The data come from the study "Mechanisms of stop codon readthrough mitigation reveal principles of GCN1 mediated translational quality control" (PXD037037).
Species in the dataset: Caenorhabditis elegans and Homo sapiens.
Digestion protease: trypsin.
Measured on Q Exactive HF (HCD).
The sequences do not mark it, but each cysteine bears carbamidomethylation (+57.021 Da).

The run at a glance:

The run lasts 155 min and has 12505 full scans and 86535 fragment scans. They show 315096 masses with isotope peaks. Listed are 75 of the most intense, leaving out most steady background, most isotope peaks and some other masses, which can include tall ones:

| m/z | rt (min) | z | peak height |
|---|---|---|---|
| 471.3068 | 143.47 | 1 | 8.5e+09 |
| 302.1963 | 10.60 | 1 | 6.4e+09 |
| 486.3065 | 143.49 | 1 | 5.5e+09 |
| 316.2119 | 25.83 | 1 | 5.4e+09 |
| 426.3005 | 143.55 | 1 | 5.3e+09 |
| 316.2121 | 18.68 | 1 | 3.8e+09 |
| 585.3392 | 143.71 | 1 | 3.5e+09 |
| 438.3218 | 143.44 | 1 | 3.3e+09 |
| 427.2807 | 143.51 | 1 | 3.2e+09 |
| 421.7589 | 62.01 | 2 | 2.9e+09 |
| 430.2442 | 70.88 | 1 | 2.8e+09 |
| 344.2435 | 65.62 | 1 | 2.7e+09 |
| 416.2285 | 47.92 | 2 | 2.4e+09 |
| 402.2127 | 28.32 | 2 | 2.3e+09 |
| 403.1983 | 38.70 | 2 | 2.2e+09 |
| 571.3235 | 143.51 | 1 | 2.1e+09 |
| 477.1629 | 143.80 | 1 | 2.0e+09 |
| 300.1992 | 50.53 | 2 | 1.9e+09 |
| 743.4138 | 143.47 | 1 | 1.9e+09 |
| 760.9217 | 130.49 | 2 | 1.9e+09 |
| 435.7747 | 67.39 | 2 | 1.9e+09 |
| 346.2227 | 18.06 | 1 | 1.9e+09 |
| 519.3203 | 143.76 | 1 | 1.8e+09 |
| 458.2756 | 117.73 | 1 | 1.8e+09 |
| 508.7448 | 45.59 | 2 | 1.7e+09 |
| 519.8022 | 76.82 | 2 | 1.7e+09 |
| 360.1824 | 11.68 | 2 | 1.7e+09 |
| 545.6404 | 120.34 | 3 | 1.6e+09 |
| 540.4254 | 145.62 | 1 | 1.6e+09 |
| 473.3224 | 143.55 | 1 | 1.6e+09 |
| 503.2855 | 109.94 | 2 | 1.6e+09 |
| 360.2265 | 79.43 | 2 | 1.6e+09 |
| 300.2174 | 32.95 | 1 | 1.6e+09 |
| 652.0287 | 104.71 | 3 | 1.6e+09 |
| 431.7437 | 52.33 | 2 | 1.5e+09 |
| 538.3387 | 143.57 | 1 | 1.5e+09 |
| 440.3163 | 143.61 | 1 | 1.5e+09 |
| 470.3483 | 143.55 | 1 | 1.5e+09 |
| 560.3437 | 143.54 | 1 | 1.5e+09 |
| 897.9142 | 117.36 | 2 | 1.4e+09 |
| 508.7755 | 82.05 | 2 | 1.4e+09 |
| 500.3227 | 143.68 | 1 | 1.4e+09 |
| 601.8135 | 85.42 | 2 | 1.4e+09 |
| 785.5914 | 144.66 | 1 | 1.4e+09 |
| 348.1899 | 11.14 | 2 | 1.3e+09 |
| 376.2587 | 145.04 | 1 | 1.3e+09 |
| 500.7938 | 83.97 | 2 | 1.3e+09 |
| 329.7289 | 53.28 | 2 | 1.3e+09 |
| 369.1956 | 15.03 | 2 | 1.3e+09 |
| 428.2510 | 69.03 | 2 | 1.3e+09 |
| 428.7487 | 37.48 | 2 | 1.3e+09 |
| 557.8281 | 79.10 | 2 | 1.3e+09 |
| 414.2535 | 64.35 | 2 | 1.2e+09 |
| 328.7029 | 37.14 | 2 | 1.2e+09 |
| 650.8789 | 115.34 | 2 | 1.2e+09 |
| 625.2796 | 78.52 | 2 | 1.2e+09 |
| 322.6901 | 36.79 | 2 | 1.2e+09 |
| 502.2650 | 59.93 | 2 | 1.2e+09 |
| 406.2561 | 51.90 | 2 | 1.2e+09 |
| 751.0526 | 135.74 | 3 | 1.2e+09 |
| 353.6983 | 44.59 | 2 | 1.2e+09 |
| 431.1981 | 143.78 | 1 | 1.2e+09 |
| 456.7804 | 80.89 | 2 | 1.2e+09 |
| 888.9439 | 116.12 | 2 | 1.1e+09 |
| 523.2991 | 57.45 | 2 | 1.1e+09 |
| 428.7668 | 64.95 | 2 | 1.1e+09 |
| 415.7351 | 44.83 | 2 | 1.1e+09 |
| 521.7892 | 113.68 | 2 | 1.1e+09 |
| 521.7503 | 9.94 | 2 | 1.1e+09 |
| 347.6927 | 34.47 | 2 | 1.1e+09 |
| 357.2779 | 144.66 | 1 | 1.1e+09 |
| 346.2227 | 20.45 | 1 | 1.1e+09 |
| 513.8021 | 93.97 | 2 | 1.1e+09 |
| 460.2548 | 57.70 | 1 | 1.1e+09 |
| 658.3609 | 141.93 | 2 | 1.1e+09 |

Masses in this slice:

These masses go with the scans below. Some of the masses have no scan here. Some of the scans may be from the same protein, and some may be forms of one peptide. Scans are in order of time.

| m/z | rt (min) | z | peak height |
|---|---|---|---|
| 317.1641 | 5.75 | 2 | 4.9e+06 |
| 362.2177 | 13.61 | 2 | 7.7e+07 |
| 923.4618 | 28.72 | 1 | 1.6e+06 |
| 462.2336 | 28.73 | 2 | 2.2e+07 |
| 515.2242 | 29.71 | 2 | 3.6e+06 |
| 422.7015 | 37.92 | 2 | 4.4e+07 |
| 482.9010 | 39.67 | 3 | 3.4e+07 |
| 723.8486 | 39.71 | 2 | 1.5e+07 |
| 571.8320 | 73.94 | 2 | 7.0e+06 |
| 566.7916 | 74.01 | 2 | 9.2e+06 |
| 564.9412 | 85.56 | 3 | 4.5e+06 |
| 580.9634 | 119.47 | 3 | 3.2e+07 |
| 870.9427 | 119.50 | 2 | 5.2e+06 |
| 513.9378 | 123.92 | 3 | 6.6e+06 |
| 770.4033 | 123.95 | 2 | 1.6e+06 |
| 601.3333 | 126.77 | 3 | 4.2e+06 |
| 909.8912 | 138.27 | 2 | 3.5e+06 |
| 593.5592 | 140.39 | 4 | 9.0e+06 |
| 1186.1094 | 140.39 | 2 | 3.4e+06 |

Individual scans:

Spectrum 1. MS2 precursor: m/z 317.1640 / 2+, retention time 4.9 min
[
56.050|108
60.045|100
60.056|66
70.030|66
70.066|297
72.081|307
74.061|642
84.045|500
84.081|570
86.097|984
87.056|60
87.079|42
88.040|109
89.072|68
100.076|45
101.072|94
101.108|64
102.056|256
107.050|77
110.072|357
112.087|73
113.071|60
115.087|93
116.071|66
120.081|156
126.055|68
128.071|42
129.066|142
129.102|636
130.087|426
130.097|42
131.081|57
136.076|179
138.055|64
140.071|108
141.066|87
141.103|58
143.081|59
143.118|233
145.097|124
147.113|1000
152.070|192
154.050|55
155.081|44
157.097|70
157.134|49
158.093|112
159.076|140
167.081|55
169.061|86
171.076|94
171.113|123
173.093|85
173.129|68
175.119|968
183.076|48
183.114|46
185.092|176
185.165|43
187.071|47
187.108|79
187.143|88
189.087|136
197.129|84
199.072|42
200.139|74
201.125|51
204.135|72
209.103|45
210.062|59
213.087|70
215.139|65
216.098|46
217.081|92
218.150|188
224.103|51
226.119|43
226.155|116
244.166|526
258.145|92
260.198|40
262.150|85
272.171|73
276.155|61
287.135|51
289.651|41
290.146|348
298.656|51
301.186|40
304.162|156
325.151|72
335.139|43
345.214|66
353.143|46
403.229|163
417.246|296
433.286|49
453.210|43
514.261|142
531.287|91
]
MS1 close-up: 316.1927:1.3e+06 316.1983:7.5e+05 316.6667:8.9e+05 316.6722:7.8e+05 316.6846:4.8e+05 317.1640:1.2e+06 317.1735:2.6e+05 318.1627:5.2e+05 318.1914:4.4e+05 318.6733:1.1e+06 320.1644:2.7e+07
Peptide matches: unidentified

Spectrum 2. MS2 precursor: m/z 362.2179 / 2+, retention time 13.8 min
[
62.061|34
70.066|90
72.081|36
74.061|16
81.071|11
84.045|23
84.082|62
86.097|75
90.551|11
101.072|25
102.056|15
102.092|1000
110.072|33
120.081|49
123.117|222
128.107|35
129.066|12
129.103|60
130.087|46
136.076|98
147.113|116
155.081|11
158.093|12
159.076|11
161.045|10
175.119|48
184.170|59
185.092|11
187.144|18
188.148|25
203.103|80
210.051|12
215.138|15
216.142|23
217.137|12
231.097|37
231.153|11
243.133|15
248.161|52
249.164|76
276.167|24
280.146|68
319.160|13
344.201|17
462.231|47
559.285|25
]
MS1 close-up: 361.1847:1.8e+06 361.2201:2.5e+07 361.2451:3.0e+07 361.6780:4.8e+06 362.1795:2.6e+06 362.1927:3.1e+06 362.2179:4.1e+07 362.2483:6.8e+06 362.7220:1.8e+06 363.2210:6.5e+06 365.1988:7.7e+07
Peptide matches: unidentified

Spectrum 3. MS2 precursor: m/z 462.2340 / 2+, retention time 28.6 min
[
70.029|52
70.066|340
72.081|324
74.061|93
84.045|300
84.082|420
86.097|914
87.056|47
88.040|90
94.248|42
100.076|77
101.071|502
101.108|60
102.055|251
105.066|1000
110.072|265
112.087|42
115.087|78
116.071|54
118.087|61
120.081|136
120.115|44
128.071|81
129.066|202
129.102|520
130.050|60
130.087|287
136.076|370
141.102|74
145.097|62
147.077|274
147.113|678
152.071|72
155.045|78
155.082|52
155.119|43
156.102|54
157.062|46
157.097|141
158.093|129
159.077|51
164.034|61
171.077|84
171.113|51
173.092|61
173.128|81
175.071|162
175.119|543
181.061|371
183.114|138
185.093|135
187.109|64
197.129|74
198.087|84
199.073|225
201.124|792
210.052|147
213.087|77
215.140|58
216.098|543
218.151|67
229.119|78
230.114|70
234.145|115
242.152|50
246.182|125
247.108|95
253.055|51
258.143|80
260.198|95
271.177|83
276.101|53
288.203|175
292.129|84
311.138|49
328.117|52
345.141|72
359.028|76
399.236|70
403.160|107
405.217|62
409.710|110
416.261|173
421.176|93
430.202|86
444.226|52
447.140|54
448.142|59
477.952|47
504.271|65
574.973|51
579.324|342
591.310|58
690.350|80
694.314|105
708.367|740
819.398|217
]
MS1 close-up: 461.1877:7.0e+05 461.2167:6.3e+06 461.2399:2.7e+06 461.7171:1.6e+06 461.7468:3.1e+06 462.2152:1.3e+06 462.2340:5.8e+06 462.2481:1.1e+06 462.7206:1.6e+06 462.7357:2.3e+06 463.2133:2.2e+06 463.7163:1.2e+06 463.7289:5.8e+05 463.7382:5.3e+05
Peptide matches:
1. SQEYQIR, probability 0.98
Source protein: Beta-hexosaminidase A (hex-1, Q22492)
Assignments:
m/z 86.097: Imm-L/I
m/z 708.367: y5
m/z 175.119: y1
m/z 216.098: b2
m/z 101.071: Imm-Q
m/z 136.076: Imm-Y
m/z 579.324: y4
m/z 84.045: Imm-E-H2O
m/z 102.055: Imm-E
m/z 199.073: b2-NH3
m/z 819.398: y6-NH3
m/z 288.203: y2
m/z 416.261: y3
m/z 158.093: y1-NH3
m/z 409.710: y6-H2O^2
m/z 198.087: b2-H2O
m/z 271.177: y2-NH3
m/z 345.141: b3
m/z 399.236: y3-NH3
m/z 405.217: YQI internal
m/z 328.117: b3-NH3
m/z 112.087: Imm-R-NH3

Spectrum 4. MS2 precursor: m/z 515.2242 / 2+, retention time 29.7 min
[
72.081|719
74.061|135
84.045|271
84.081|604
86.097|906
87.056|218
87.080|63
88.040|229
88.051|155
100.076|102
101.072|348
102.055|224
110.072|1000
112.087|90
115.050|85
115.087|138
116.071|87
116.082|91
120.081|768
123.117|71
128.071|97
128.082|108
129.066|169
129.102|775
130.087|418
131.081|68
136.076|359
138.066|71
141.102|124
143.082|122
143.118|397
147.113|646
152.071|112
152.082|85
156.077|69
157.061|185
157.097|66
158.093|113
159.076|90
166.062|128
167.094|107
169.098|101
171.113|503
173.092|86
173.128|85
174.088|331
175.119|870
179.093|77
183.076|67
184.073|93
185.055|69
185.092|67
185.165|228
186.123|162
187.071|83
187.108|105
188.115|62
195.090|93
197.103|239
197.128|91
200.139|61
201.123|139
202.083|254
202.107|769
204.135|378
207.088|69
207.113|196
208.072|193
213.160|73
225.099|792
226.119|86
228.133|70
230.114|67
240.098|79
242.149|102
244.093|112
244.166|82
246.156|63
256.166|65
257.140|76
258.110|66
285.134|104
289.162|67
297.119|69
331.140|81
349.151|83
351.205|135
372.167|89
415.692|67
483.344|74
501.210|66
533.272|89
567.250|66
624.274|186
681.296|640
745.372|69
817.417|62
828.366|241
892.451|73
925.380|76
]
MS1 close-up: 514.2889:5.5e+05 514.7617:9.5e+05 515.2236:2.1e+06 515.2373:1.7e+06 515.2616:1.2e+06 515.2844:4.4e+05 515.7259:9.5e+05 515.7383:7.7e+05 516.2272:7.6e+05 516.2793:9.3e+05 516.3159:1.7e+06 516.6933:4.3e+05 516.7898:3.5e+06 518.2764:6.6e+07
Peptide matches:
1. NSFGGGGYDR, probability 0.99
Source protein: Serrate RNA effector molecule homolog (srrt-1, Q966L5)
Assignments:
m/z 175.119: y1
m/z 120.081: Imm-F
m/z 681.296: y7
m/z 136.076: Imm-Y
m/z 174.088: a2
m/z 202.083: b2
m/z 828.366: y8
m/z 88.040: Imm-D
m/z 87.056: a1
m/z 624.274: y6
m/z 158.093: y1-NH3
m/z 184.073: b2-H2O
m/z 112.087: Imm-R-NH3
m/z 349.151: b3
m/z 331.140: b3-H2O
m/z 185.055: b2-NH3
m/z 567.250: y5

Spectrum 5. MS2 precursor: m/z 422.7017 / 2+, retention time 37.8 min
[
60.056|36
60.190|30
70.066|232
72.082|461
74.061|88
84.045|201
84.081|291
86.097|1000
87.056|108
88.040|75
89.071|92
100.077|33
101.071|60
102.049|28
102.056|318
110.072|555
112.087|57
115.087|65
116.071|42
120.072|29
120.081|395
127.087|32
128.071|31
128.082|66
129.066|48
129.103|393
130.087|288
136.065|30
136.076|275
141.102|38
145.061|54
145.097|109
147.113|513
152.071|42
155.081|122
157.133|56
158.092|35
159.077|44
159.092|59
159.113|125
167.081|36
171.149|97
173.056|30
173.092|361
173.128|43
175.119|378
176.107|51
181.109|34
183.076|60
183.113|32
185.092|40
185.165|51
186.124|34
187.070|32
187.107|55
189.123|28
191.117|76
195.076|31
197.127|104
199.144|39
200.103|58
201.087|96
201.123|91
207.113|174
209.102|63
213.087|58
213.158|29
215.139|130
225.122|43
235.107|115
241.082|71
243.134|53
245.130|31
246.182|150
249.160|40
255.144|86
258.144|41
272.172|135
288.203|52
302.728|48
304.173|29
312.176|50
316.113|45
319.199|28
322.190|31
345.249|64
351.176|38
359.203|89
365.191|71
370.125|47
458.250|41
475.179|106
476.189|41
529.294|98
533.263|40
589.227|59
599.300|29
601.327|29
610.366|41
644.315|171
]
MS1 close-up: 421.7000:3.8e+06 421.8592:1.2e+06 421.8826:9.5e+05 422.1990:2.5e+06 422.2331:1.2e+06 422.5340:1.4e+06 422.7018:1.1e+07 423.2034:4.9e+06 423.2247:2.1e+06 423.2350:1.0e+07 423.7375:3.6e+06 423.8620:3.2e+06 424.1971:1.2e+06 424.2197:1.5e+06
Peptide matches:
1. AEDAWPR, probability 0.95
Source protein: Beta-hexosaminidase A (hex-1, Q22492)
Assignments:
m/z 175.119: y1
m/z 173.092: a2
m/z 102.056: Imm-E
m/z 70.066: Imm-P
m/z 84.045: Imm-E-H2O
m/z 644.315: y5
m/z 272.172: y2
m/z 529.294: y4
m/z 201.087: b2
m/z 255.144: y2-NH3
m/z 88.040: Imm-D
m/z 183.076: b2-H2O
m/z 159.092: Imm-W
m/z 112.087: Imm-R-NH3
m/z 316.113: b3
m/z 458.250: y3
m/z 158.092: y1-NH3

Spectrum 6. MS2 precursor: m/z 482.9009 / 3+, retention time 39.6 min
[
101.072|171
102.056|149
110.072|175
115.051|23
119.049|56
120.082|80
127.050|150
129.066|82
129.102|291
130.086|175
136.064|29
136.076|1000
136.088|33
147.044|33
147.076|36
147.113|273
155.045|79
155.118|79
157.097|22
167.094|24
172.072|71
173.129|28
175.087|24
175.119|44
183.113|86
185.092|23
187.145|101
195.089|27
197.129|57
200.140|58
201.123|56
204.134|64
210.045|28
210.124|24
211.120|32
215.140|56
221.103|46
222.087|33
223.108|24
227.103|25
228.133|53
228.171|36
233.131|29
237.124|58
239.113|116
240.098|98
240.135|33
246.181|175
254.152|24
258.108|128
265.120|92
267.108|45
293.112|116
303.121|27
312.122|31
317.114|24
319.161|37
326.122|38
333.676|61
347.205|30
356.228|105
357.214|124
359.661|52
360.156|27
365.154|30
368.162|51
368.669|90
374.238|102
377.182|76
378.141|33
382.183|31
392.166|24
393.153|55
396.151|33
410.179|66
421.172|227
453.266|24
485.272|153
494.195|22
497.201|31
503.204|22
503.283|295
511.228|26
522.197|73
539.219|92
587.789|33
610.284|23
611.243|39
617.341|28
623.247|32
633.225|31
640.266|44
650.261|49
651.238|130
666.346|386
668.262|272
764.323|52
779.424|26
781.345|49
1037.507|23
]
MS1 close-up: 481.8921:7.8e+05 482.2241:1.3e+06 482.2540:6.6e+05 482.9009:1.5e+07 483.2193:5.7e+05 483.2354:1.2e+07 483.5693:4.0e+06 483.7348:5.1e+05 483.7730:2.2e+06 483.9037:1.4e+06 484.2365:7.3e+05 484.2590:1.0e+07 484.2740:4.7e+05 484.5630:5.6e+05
Peptide matches:
1. GNTHEEIYEQVK, probability 0.99
Source protein: Beta-hexosaminidase A (hex-1, Q22492)
Assignments:
m/z 136.076: Imm-Y
m/z 666.346: y5
m/z 503.283: y4
m/z 129.102: y1-H2O
m/z 147.113: y1
m/z 668.262: b6
m/z 421.172: YEQ internal
m/z 110.072: Imm-H
m/z 130.086: y1-NH3
m/z 246.181: y2
m/z 101.072: Imm-Q
m/z 485.272: y4-H2O
m/z 102.056: Imm-E
m/z 651.238: b6-NH3
m/z 258.108: EQ internal
m/z 357.214: y3-NH3
m/z 293.112: YE internal
m/z 239.113: TH internal
m/z 356.228: y3-H2O
m/z 374.238: y3
m/z 240.098: EQ-H2O internal
m/z 539.219: b5
m/z 265.120: YE-CO internal
m/z 155.045: b2-NH3
m/z 522.197: b5-NH3
m/z 172.072: b2
m/z 410.179: b4
m/z 333.676: y5^2
m/z 200.140: QV-CO internal
m/z 393.153: b4-NH3
m/z 228.133: QV internal
m/z 764.323: b7-NH3
m/z 650.261: b6-H2O
m/z 781.345: b7
m/z 221.103: TH-H2O internal
m/z 267.108: HE internal
m/z 640.266: a6
m/z 326.122: b6-NH3^2
m/z 228.171: y2-H2O
m/z 378.141: HEE-H2O internal
m/z 587.789: y9^2
m/z 396.151: HEE internal
m/z 211.120: TH-CO internal
m/z 382.183: a4
m/z 497.201: THEE internal
m/z 511.228: a5
m/z 779.424: y6
m/z 392.166: b4-H2O
m/z 1037.507: y8

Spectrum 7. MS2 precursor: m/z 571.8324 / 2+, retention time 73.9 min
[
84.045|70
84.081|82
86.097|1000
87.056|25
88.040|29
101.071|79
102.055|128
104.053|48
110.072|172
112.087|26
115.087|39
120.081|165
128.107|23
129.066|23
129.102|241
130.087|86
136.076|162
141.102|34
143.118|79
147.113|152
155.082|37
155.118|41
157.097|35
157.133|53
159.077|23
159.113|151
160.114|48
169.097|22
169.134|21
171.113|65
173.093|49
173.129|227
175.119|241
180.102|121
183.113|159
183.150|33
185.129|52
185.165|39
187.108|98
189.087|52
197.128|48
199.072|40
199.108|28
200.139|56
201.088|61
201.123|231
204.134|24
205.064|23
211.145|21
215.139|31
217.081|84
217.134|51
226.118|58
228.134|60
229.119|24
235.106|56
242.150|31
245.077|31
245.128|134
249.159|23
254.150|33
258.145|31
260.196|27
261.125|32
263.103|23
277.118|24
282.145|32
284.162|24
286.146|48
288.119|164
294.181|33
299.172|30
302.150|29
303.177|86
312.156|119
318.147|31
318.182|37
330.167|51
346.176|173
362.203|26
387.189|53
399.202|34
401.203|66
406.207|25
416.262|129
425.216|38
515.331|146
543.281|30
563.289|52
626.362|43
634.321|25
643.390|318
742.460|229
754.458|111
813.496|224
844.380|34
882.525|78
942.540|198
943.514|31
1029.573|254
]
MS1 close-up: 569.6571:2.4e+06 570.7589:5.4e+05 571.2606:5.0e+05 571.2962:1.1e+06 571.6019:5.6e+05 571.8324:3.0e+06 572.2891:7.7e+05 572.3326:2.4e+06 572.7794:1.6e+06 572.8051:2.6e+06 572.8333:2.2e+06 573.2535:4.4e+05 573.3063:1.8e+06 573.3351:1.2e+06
Peptide matches:
1. ISEAVQVLQR, probability 0.99
Source protein: Major facilitator superfamily (MFS) profile domain-containing protein (CELE_Y51A2D.18, Q9XXQ4)
Assignments:
m/z 86.097: Imm-L/I
m/z 643.390: y5
m/z 1029.573: y9
m/z 175.119: y1
m/z 201.123: b2
m/z 742.460: y6
m/z 173.129: a2
m/z 813.496: y7
m/z 942.540: y8
m/z 288.119: SEA internal
m/z 183.113: b2-H2O
m/z 515.331: y4
m/z 416.262: y3
m/z 102.055: Imm-E
m/z 312.156: b3-H2O
m/z 303.177: y2
m/z 217.081: SE internal
m/z 143.118: AV-CO internal
m/z 101.071: Imm-Q
m/z 84.045: Imm-E-H2O
m/z 401.203: b4
m/z 171.113: AV internal
m/z 201.088: EA internal
m/z 228.134: VQ internal
m/z 200.139: VQ-CO internal
m/z 387.189: SEAV internal
m/z 189.087: SE-CO internal
m/z 330.167: b3
m/z 173.093: EA-CO internal
m/z 626.362: y5-NH3
m/z 199.072: SE-H2O internal
m/z 242.150: LQ internal
m/z 299.172: AVQ internal
m/z 112.087: Imm-R-NH3

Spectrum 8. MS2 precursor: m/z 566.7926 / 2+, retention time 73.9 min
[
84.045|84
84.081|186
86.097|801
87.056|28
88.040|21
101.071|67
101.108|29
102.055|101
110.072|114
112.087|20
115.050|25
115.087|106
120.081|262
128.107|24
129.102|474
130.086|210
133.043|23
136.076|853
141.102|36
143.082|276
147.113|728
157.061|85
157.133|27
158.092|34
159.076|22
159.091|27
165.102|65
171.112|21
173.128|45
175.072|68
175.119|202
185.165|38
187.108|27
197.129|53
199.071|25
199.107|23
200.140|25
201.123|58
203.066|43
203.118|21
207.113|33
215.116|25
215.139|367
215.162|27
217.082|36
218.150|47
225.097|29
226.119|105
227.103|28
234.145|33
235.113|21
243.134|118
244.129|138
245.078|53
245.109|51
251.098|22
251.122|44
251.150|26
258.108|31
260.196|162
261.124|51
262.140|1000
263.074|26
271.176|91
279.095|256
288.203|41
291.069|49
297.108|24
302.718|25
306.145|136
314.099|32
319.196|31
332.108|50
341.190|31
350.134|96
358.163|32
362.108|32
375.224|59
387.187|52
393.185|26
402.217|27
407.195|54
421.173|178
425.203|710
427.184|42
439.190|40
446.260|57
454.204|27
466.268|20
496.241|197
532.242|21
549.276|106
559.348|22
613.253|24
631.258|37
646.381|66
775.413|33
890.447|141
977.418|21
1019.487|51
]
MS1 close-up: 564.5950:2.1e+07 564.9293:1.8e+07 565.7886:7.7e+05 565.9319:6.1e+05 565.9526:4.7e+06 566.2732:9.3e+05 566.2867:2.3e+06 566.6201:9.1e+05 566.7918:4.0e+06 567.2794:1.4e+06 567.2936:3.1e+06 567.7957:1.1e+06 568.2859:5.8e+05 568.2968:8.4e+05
Peptide matches:
1. LEDESLADIK, probability 0.99
Source protein: Serrate RNA effector molecule homolog (srrt-1, Q966L5)
Assignments:
m/z 86.097: Imm-L/I
m/z 147.113: y1
m/z 129.102: y1-H2O
m/z 215.139: a2
m/z 130.086: y1-NH3
m/z 84.081: Imm-K-NH3
m/z 260.196: y2
m/z 890.447: y8
m/z 243.134: b2
m/z 102.055: Imm-E
m/z 84.045: Imm-E-H2O
m/z 646.381: y6
m/z 375.224: y3
m/z 446.260: y4
m/z 387.187: SLAD internal
m/z 1019.487: y9
m/z 332.108: DES internal
m/z 775.413: y7
m/z 314.099: DES-H2O internal
m/z 358.163: b3
m/z 101.108: Imm-K
m/z 559.348: y5
m/z 88.040: Imm-D

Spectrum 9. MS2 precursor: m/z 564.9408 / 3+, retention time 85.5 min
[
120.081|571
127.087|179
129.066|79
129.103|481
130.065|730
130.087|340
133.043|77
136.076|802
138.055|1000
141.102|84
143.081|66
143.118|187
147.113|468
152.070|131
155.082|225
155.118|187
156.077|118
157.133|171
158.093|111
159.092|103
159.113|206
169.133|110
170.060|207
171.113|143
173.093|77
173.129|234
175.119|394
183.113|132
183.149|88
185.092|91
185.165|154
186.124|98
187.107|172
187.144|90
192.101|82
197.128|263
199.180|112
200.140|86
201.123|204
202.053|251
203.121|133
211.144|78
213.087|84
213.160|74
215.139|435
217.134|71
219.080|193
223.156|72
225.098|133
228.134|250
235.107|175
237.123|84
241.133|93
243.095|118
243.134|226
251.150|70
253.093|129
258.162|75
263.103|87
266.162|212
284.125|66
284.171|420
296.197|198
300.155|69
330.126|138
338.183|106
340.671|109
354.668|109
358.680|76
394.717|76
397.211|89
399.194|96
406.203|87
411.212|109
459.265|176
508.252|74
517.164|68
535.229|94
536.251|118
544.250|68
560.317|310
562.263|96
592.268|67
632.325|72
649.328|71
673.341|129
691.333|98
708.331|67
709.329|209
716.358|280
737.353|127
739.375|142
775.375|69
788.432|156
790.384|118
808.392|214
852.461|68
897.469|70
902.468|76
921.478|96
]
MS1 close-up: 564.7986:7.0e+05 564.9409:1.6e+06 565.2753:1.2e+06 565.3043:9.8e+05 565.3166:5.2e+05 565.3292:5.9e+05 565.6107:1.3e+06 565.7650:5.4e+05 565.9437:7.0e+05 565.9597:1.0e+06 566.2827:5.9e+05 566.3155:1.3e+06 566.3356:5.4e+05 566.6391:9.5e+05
Peptide matches:
1. AM(ox)ESLSHLVFYDHK, probability 0.99
Source protein: Beta-hexosaminidase A (hex-1, Q22492)
Assignments:
m/z 136.076: Imm-Y
m/z 120.081: Imm-F
m/z 129.103: y1-H2O
m/z 147.113: y1
m/z 284.171: y2
m/z 130.087: y1-NH3
m/z 155.082: b2-CH4SO
m/z 808.392: y6
m/z 266.162: y2-H2O
m/z 709.329: y5
m/z 219.080: b2
m/z 673.341: y11^2
m/z 790.384: y6-H2O
m/z 338.183: LSH internal
m/z 562.263: y4
m/z 921.478: y7
m/z 399.194: y3
m/z 544.250: y4-H2O
m/z 708.331: b7-CH4SO
m/z 284.125: b3-CH4SO

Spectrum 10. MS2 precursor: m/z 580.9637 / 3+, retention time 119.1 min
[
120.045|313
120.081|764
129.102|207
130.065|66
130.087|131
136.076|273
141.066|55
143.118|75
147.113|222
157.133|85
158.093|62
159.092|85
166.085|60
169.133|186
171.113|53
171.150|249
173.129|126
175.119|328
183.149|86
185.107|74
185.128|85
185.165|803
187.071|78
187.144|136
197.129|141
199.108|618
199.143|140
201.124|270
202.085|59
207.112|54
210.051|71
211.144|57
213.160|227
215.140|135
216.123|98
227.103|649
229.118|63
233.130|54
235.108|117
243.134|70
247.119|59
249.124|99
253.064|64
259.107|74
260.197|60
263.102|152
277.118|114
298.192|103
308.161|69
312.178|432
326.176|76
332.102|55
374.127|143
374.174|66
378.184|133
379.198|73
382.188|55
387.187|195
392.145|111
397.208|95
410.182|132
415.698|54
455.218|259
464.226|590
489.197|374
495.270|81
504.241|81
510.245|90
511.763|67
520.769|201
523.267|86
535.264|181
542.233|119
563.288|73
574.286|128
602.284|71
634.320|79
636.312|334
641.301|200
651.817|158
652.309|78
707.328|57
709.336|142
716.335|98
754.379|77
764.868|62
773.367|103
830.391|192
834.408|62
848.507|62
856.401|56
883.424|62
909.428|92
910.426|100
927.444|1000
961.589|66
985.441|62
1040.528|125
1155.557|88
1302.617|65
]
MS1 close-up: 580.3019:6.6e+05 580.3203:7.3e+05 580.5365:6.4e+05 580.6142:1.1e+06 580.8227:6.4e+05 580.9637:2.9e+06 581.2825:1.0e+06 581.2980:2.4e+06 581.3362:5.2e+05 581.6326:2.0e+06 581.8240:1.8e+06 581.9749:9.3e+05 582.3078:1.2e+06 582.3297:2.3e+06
Peptide matches:
1. VIPEFDLPGHTSSWR, probability 0.99
Source protein: Beta-hexosaminidase A (hex-1, Q22492)
Assignments:
m/z 927.444: y8
m/z 185.165: a2
m/z 120.081: Imm-F
m/z 227.103: PE internal
m/z 199.108: PE-CO internal
m/z 464.226: y8^2
m/z 489.197: PEFD internal
m/z 636.312: y5
m/z 175.119: y1
m/z 201.124: DL-CO internal
m/z 455.218: y8-H2O^2
m/z 213.160: b2
m/z 520.769: y9^2
m/z 387.187: y6^2
m/z 830.391: y7
m/z 535.264: y4
m/z 651.817: y11^2
m/z 263.102: FD internal
m/z 378.184: y6-H2O^2
m/z 1040.528: y9
m/z 235.108: FD-CO internal
m/z 277.118: EF internal
m/z 392.145: EFD internal
m/z 773.367: y6
m/z 910.426: y8-NH3
m/z 249.124: EF-CO internal
m/z 716.335: y12^2
m/z 909.428: y8-H2O
m/z 510.245: y13^3
m/z 1155.557: y10
m/z 183.149: IP-CO internal
m/z 159.092: Imm-W
m/z 259.107: EF-H2O internal
m/z 602.284: PEFDL internal
m/z 511.763: y9-H2O^2
m/z 374.174: PEF internal
m/z 1302.617: y11
m/z 229.118: DL internal
m/z 158.093: y1-NH3
m/z 764.868: y13^2
m/z 211.144: IP internal
m/z 707.328: y12-H2O^2
m/z 415.698: y7^2

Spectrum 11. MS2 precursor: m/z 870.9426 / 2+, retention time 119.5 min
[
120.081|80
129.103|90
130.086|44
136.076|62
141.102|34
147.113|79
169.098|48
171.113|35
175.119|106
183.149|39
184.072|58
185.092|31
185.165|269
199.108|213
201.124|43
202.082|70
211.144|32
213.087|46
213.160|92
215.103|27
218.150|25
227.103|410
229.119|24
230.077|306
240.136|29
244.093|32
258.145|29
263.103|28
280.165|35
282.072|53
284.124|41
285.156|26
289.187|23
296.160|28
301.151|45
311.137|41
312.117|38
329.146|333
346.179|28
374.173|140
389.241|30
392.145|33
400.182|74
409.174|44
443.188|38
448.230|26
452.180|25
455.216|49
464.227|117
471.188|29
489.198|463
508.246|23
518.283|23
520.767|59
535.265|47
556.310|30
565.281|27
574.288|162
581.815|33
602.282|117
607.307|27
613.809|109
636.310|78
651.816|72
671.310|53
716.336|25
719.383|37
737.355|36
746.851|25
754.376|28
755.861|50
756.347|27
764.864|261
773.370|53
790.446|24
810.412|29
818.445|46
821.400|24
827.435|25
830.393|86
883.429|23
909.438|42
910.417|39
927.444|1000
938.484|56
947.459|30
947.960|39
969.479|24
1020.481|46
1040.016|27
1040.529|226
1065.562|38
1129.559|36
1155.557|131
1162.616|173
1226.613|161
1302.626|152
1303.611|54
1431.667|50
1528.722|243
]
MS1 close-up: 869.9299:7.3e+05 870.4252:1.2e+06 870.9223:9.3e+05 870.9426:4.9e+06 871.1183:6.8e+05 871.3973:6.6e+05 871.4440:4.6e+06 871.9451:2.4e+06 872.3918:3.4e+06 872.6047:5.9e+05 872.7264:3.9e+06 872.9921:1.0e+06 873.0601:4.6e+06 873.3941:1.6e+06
Same neutral mass as scan 10, at another charge and at about the same time. The peaks in common include scan 10's y8^2, y9, y9^2, y10, y11, y11^2, y12^2 and y13^2.
Peptide matches:
1. VIPEFDLPGHTSSWR, probability 0.99
Source protein: Beta-hexosaminidase A (hex-1, Q22492)
Assignments:
m/z 927.444: y8
m/z 489.198: PEFD internal
m/z 227.103: PE internal
m/z 185.165: a2
m/z 764.864: y13^2
m/z 1528.722: y13
m/z 1040.529: y9
m/z 199.108: PE-CO internal
m/z 1302.626: y11
m/z 374.173: PEF internal
m/z 1155.557: y10
m/z 602.282: PEFDL internal
m/z 464.227: y8^2
m/z 175.119: y1
m/z 213.160: b2
m/z 830.393: y7
m/z 120.081: Imm-F
m/z 636.310: y5
m/z 651.816: y11^2
m/z 520.767: y9^2
m/z 773.370: y6
m/z 1431.667: y12
m/z 755.861: y13-H2O^2
m/z 455.216: y8-H2O^2
m/z 535.265: y4
m/z 201.124: DL-CO internal
m/z 909.438: y8-H2O
m/z 183.149: IP-CO internal
m/z 910.417: y8-NH3
m/z 392.145: EFD internal
m/z 211.144: IP internal
m/z 263.103: FD internal
m/z 756.347: y6-NH3
m/z 448.230: y3
m/z 716.336: y12^2
m/z 821.400: y14^2
m/z 229.119: DL internal
Looks chimeric with: NDVANPPTLFYVM(ox)DK/2 at m/z 870.42, with y1 147.113, b2 230.077, b3 329.146, b4 400.182, y3 409.174, y4 508.246, y5 671.310, y9 1129.559, y10 1226.613

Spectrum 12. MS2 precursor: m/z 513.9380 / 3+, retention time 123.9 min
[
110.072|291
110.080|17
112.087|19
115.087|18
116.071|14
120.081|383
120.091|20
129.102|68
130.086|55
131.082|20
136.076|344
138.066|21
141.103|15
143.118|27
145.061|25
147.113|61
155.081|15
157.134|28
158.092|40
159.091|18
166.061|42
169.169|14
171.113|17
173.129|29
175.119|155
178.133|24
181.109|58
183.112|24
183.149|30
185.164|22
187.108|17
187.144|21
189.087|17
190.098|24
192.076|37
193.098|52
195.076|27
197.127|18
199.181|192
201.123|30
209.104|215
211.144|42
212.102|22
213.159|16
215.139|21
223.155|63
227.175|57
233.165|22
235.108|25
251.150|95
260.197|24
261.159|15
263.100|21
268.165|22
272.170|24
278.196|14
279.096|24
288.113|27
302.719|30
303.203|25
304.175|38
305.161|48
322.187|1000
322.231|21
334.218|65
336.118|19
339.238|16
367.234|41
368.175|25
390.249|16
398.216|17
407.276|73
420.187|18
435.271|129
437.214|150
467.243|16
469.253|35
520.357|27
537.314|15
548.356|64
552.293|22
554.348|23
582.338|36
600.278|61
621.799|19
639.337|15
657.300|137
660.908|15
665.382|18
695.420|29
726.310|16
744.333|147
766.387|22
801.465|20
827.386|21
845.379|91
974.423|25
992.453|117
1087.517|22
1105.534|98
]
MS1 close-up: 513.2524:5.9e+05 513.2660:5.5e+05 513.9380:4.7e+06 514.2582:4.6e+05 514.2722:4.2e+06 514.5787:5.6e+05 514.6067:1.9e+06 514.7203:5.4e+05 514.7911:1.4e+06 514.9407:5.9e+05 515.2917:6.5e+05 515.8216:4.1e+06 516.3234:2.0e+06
Peptide matches:
1. ILAHLFTSGYDFR, probability 0.99
Source protein: Glutamate-gated chloride channel alpha (glc-1, G5EBR3)
Assignments:
m/z 322.187: y2
m/z 120.081: Imm-F
m/z 136.076: Imm-Y
m/z 110.072: Imm-H
m/z 209.104: AH internal
m/z 199.181: a2
m/z 175.119: y1
m/z 437.214: y3
m/z 744.333: y6
m/z 657.300: y5
m/z 435.271: b4
m/z 992.453: y8
m/z 1105.534: y9
m/z 251.150: HL internal
m/z 845.379: y7
m/z 407.276: a4
m/z 548.356: b5
m/z 223.155: HL-CO internal
m/z 600.278: y4
m/z 181.109: AH-CO internal
m/z 227.175: b2
m/z 305.161: y2-NH3
m/z 158.092: y1-NH3
m/z 304.175: y2-H2O
m/z 469.253: AHLF internal
m/z 695.420: b6
m/z 520.357: a5
m/z 145.061: SG internal
m/z 279.096: YD internal
m/z 233.165: LF-CO internal
m/z 1087.517: y9-H2O
m/z 552.293: b10^2
m/z 336.118: GYD internal
m/z 112.087: Imm-R-NH3
m/z 621.799: y10^2
m/z 420.187: y3-NH3
m/z 189.087: TS internal
m/z 398.216: HLF internal
m/z 261.159: LF internal

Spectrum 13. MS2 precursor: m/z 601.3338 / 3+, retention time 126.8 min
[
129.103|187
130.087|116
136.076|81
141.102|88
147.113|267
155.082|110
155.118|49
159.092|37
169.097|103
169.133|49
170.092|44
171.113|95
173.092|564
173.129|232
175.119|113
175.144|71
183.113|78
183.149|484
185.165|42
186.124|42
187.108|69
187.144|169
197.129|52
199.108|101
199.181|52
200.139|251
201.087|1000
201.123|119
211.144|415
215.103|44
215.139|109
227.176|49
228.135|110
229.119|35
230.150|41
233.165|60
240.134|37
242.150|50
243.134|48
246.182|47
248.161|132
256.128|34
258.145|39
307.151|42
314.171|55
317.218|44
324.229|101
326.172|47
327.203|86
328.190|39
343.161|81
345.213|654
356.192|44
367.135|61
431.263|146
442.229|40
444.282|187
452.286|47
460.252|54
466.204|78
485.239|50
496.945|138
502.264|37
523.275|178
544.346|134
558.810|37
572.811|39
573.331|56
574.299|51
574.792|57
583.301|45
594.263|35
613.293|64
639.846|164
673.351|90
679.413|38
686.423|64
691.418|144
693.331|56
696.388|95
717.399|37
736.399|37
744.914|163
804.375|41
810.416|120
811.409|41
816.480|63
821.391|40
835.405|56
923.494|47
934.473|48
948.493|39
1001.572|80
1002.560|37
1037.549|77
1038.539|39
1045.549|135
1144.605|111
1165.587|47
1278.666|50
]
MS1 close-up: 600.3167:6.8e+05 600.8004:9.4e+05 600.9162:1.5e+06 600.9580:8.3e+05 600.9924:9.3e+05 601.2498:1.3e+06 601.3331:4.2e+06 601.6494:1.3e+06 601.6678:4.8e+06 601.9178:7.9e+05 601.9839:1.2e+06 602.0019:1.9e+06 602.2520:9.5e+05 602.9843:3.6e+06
Peptide matches:
1. AEIPLLQNLHNDVPTK, probability 0.99
Source protein: Glutamate-gated chloride channel alpha (glc-1, G5EBR3)
Assignments:
m/z 201.087: b2
m/z 345.213: y3
m/z 173.092: a2
m/z 147.113: y1
m/z 129.103: y1-H2O
m/z 444.282: y4
m/z 639.846: y11^2
m/z 744.914: y13^2
m/z 496.945: y13^3
m/z 248.161: y2
m/z 810.416: y7
m/z 130.087: y1-NH3
m/z 324.229: IPL internal
m/z 696.388: y12^2
m/z 673.351: y6
m/z 327.203: y3-H2O
m/z 466.204: HNDV internal
m/z 367.135: HND internal
m/z 574.792: y10-NH3^2
m/z 314.171: b3
m/z 574.299: y10-H2O^2
m/z 452.286: PLLQ internal
m/z 923.494: y8
m/z 1165.587: y10
m/z 583.301: y10^2
m/z 356.192: LQN internal
m/z 230.150: y2-H2O
m/z 328.190: y3-NH3
m/z 679.413: PLLQNL internal
m/z 736.399: y13-NH3^2

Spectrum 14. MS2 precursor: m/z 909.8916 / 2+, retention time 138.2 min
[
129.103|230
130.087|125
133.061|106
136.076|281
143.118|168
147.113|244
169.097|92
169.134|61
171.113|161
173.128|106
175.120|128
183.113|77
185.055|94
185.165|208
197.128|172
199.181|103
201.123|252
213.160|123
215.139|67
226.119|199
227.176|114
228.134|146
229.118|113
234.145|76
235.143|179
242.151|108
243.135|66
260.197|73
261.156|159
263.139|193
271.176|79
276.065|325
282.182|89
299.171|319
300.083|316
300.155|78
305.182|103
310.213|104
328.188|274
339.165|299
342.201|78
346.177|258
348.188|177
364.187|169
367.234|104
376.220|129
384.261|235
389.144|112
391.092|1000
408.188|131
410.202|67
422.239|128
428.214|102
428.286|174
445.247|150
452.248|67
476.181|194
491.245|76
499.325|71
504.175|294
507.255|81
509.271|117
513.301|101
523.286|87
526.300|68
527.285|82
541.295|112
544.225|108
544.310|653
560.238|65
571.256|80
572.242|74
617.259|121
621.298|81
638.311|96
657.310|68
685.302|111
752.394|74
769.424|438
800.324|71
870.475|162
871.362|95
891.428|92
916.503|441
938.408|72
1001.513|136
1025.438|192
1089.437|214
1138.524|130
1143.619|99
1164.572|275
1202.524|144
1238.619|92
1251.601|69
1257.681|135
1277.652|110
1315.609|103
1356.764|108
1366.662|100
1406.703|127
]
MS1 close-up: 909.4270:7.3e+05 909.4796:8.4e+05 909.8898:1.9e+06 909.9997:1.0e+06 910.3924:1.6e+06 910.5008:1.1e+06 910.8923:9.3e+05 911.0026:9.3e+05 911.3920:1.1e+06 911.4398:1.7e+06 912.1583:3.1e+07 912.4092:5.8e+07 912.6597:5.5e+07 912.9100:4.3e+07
Peptide matches:
1. DCDILLSMADNYM(ox)NK, probability 0.99
Source protein: Beta-hexosaminidase A (hex-1, Q22492)
Assignments:
m/z 391.092: b3
m/z 276.065: b2
m/z 504.175: b4
m/z 136.076: Imm-Y
m/z 147.113: y1
m/z 129.103: y1-H2O
m/z 1089.437: y9
m/z 476.181: a4
m/z 1025.438: y9-CH4SO
m/z 261.156: y2
m/z 445.247: LLSM internal
m/z 1202.524: y10
m/z 408.188: y3
m/z 1138.524: y10-CH4SO
m/z 130.087: y1-NH3
m/z 617.259: b5
m/z 685.302: y5
m/z 1315.609: y11
m/z 871.362: y7
m/z 507.255: y4-CH4SO
m/z 621.298: y5-CH4SO
m/z 571.256: y4
m/z 342.201: DIL internal
m/z 938.408: y8-CH4SO
m/z 800.324: y6
m/z 1251.601: y11-CH4SO

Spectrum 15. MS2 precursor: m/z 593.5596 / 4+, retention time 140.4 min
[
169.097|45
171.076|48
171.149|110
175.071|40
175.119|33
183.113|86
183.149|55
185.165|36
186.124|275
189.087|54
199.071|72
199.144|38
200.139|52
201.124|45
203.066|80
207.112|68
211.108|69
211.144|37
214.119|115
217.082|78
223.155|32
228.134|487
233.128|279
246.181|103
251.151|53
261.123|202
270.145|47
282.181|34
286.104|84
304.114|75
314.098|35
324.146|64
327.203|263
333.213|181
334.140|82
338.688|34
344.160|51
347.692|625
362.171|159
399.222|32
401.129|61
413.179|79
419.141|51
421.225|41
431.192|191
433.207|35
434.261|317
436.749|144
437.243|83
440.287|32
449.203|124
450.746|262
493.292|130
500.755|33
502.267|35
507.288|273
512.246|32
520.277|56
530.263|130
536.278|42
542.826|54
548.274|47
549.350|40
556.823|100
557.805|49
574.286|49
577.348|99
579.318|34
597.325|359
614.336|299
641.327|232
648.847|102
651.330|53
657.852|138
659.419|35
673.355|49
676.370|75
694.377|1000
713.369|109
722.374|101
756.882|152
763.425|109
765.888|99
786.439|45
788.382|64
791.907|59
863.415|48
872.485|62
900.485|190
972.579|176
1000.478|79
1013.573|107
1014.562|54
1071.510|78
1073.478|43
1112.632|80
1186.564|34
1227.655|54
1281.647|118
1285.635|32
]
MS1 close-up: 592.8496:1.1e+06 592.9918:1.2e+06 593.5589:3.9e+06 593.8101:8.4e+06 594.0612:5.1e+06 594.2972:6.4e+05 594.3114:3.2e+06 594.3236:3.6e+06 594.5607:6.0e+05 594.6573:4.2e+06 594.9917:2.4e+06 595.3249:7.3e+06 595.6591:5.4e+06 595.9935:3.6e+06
Peptide matches:
1. LNVLHWHLVDSESFPYTSVK, probability 0.99
Source protein: Beta-hexosaminidase A (hex-1, Q22492)
Assignments:
m/z 694.377: y6
m/z 347.692: y6^2
m/z 228.134: b2
m/z 597.325: y5
m/z 434.261: y4
m/z 614.336: b10^2
m/z 233.128: PY-CO internal
m/z 186.124: NV-CO internal
m/z 507.288: b8^2
m/z 327.203: b3
m/z 450.746: b7^2
m/z 261.123: PY internal
m/z 900.485: b7
m/z 333.213: y3
m/z 362.171: PYT internal
m/z 756.882: b13-H2O^2
m/z 657.852: b11^2
m/z 449.203: PYTS internal
m/z 214.119: NV internal
m/z 763.425: b6
m/z 713.369: b12-H2O^2
m/z 1013.573: b8
m/z 246.181: y2
m/z 648.847: b11-H2O^2
m/z 722.374: b12^2
m/z 556.823: b9^2
m/z 577.348: b5
m/z 765.888: b13^2
m/z 286.104: SES-H2O internal
m/z 203.066: DS internal
m/z 1112.632: b9
m/z 217.082: SE internal
m/z 304.114: SES internal
m/z 676.370: y6-H2O
m/z 199.071: SE-H2O internal
m/z 211.108: b2-NH3
m/z 324.146: HW internal
m/z 872.485: a7
m/z 189.087: TS internal
m/z 1227.655: b10
m/z 251.151: LH internal
m/z 200.139: a2
m/z 419.141: DSES internal
m/z 344.160: PYT-H2O internal
m/z 574.286: LHWH internal
m/z 171.076: TS-H2O internal
m/z 548.274: PYTSV internal
m/z 421.225: y7^2
m/z 175.071: DS-CO internal
m/z 549.350: a5
m/z 579.318: y5-H2O
m/z 338.688: y6-H2O^2
m/z 223.155: LH-CO internal
m/z 440.287: b4

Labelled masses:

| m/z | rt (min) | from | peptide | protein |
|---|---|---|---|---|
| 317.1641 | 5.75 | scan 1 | no label | - |
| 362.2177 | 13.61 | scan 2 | no label | - |
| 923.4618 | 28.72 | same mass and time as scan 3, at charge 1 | SQEYQIR | hex-1 |
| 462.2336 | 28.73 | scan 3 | SQEYQIR | hex-1 |
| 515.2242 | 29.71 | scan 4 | NSFGGGGYDR | srrt-1 |
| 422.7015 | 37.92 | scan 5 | AEDAWPR | hex-1 |
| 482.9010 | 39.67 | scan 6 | GNTHEEIYEQVK | hex-1 |
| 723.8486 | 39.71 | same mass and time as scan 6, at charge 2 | GNTHEEIYEQVK | hex-1 |
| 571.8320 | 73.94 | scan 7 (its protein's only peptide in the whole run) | ISEAVQVLQR | Major facilitator superfamily (MFS) profile domain-containing protein (Q9XXQ4) (rests on one peptide) |
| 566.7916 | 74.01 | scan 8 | LEDESLADIK | srrt-1 |
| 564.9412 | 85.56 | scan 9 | AM(ox)ESLSHLVFYDHK | hex-1 |
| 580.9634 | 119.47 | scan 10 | VIPEFDLPGHTSSWR | hex-1 |
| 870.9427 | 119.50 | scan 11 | VIPEFDLPGHTSSWR | hex-1 |
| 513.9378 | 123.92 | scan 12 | ILAHLFTSGYDFR | glc-1 |
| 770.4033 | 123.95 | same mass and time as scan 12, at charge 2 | ILAHLFTSGYDFR | glc-1 |
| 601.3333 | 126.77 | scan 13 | AEIPLLQNLHNDVPTK | glc-1 |
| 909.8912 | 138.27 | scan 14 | DCDILLSMADNYM(ox)NK | hex-1 |
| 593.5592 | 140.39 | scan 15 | LNVLHWHLVDSESFPYTSVK | hex-1 |
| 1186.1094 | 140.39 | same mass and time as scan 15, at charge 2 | LNVLHWHLVDSESFPYTSVK | hex-1 |

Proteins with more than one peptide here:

- Scans 3, 5, 6, 9, 10, 11, 14 and 15: 7 peptides of Beta-hexosaminidase A (hex-1, Q22492). These scans cover residues 64-78, 140-160, 201-220, 255-269, 400-411 and 511-517 of its 555 residues.
- Scans 4 and 8: 2 peptides of Serrate RNA effector molecule homolog (srrt-1, Q966L5). These scans cover residues 208-217 and 662-671 of its 712 residues.
- Scans 12 and 13: 2 peptides of Glutamate-gated chloride channel alpha (glc-1, G5EBR3). These scans cover residues 66-78 and 378-393 of its 461 residues.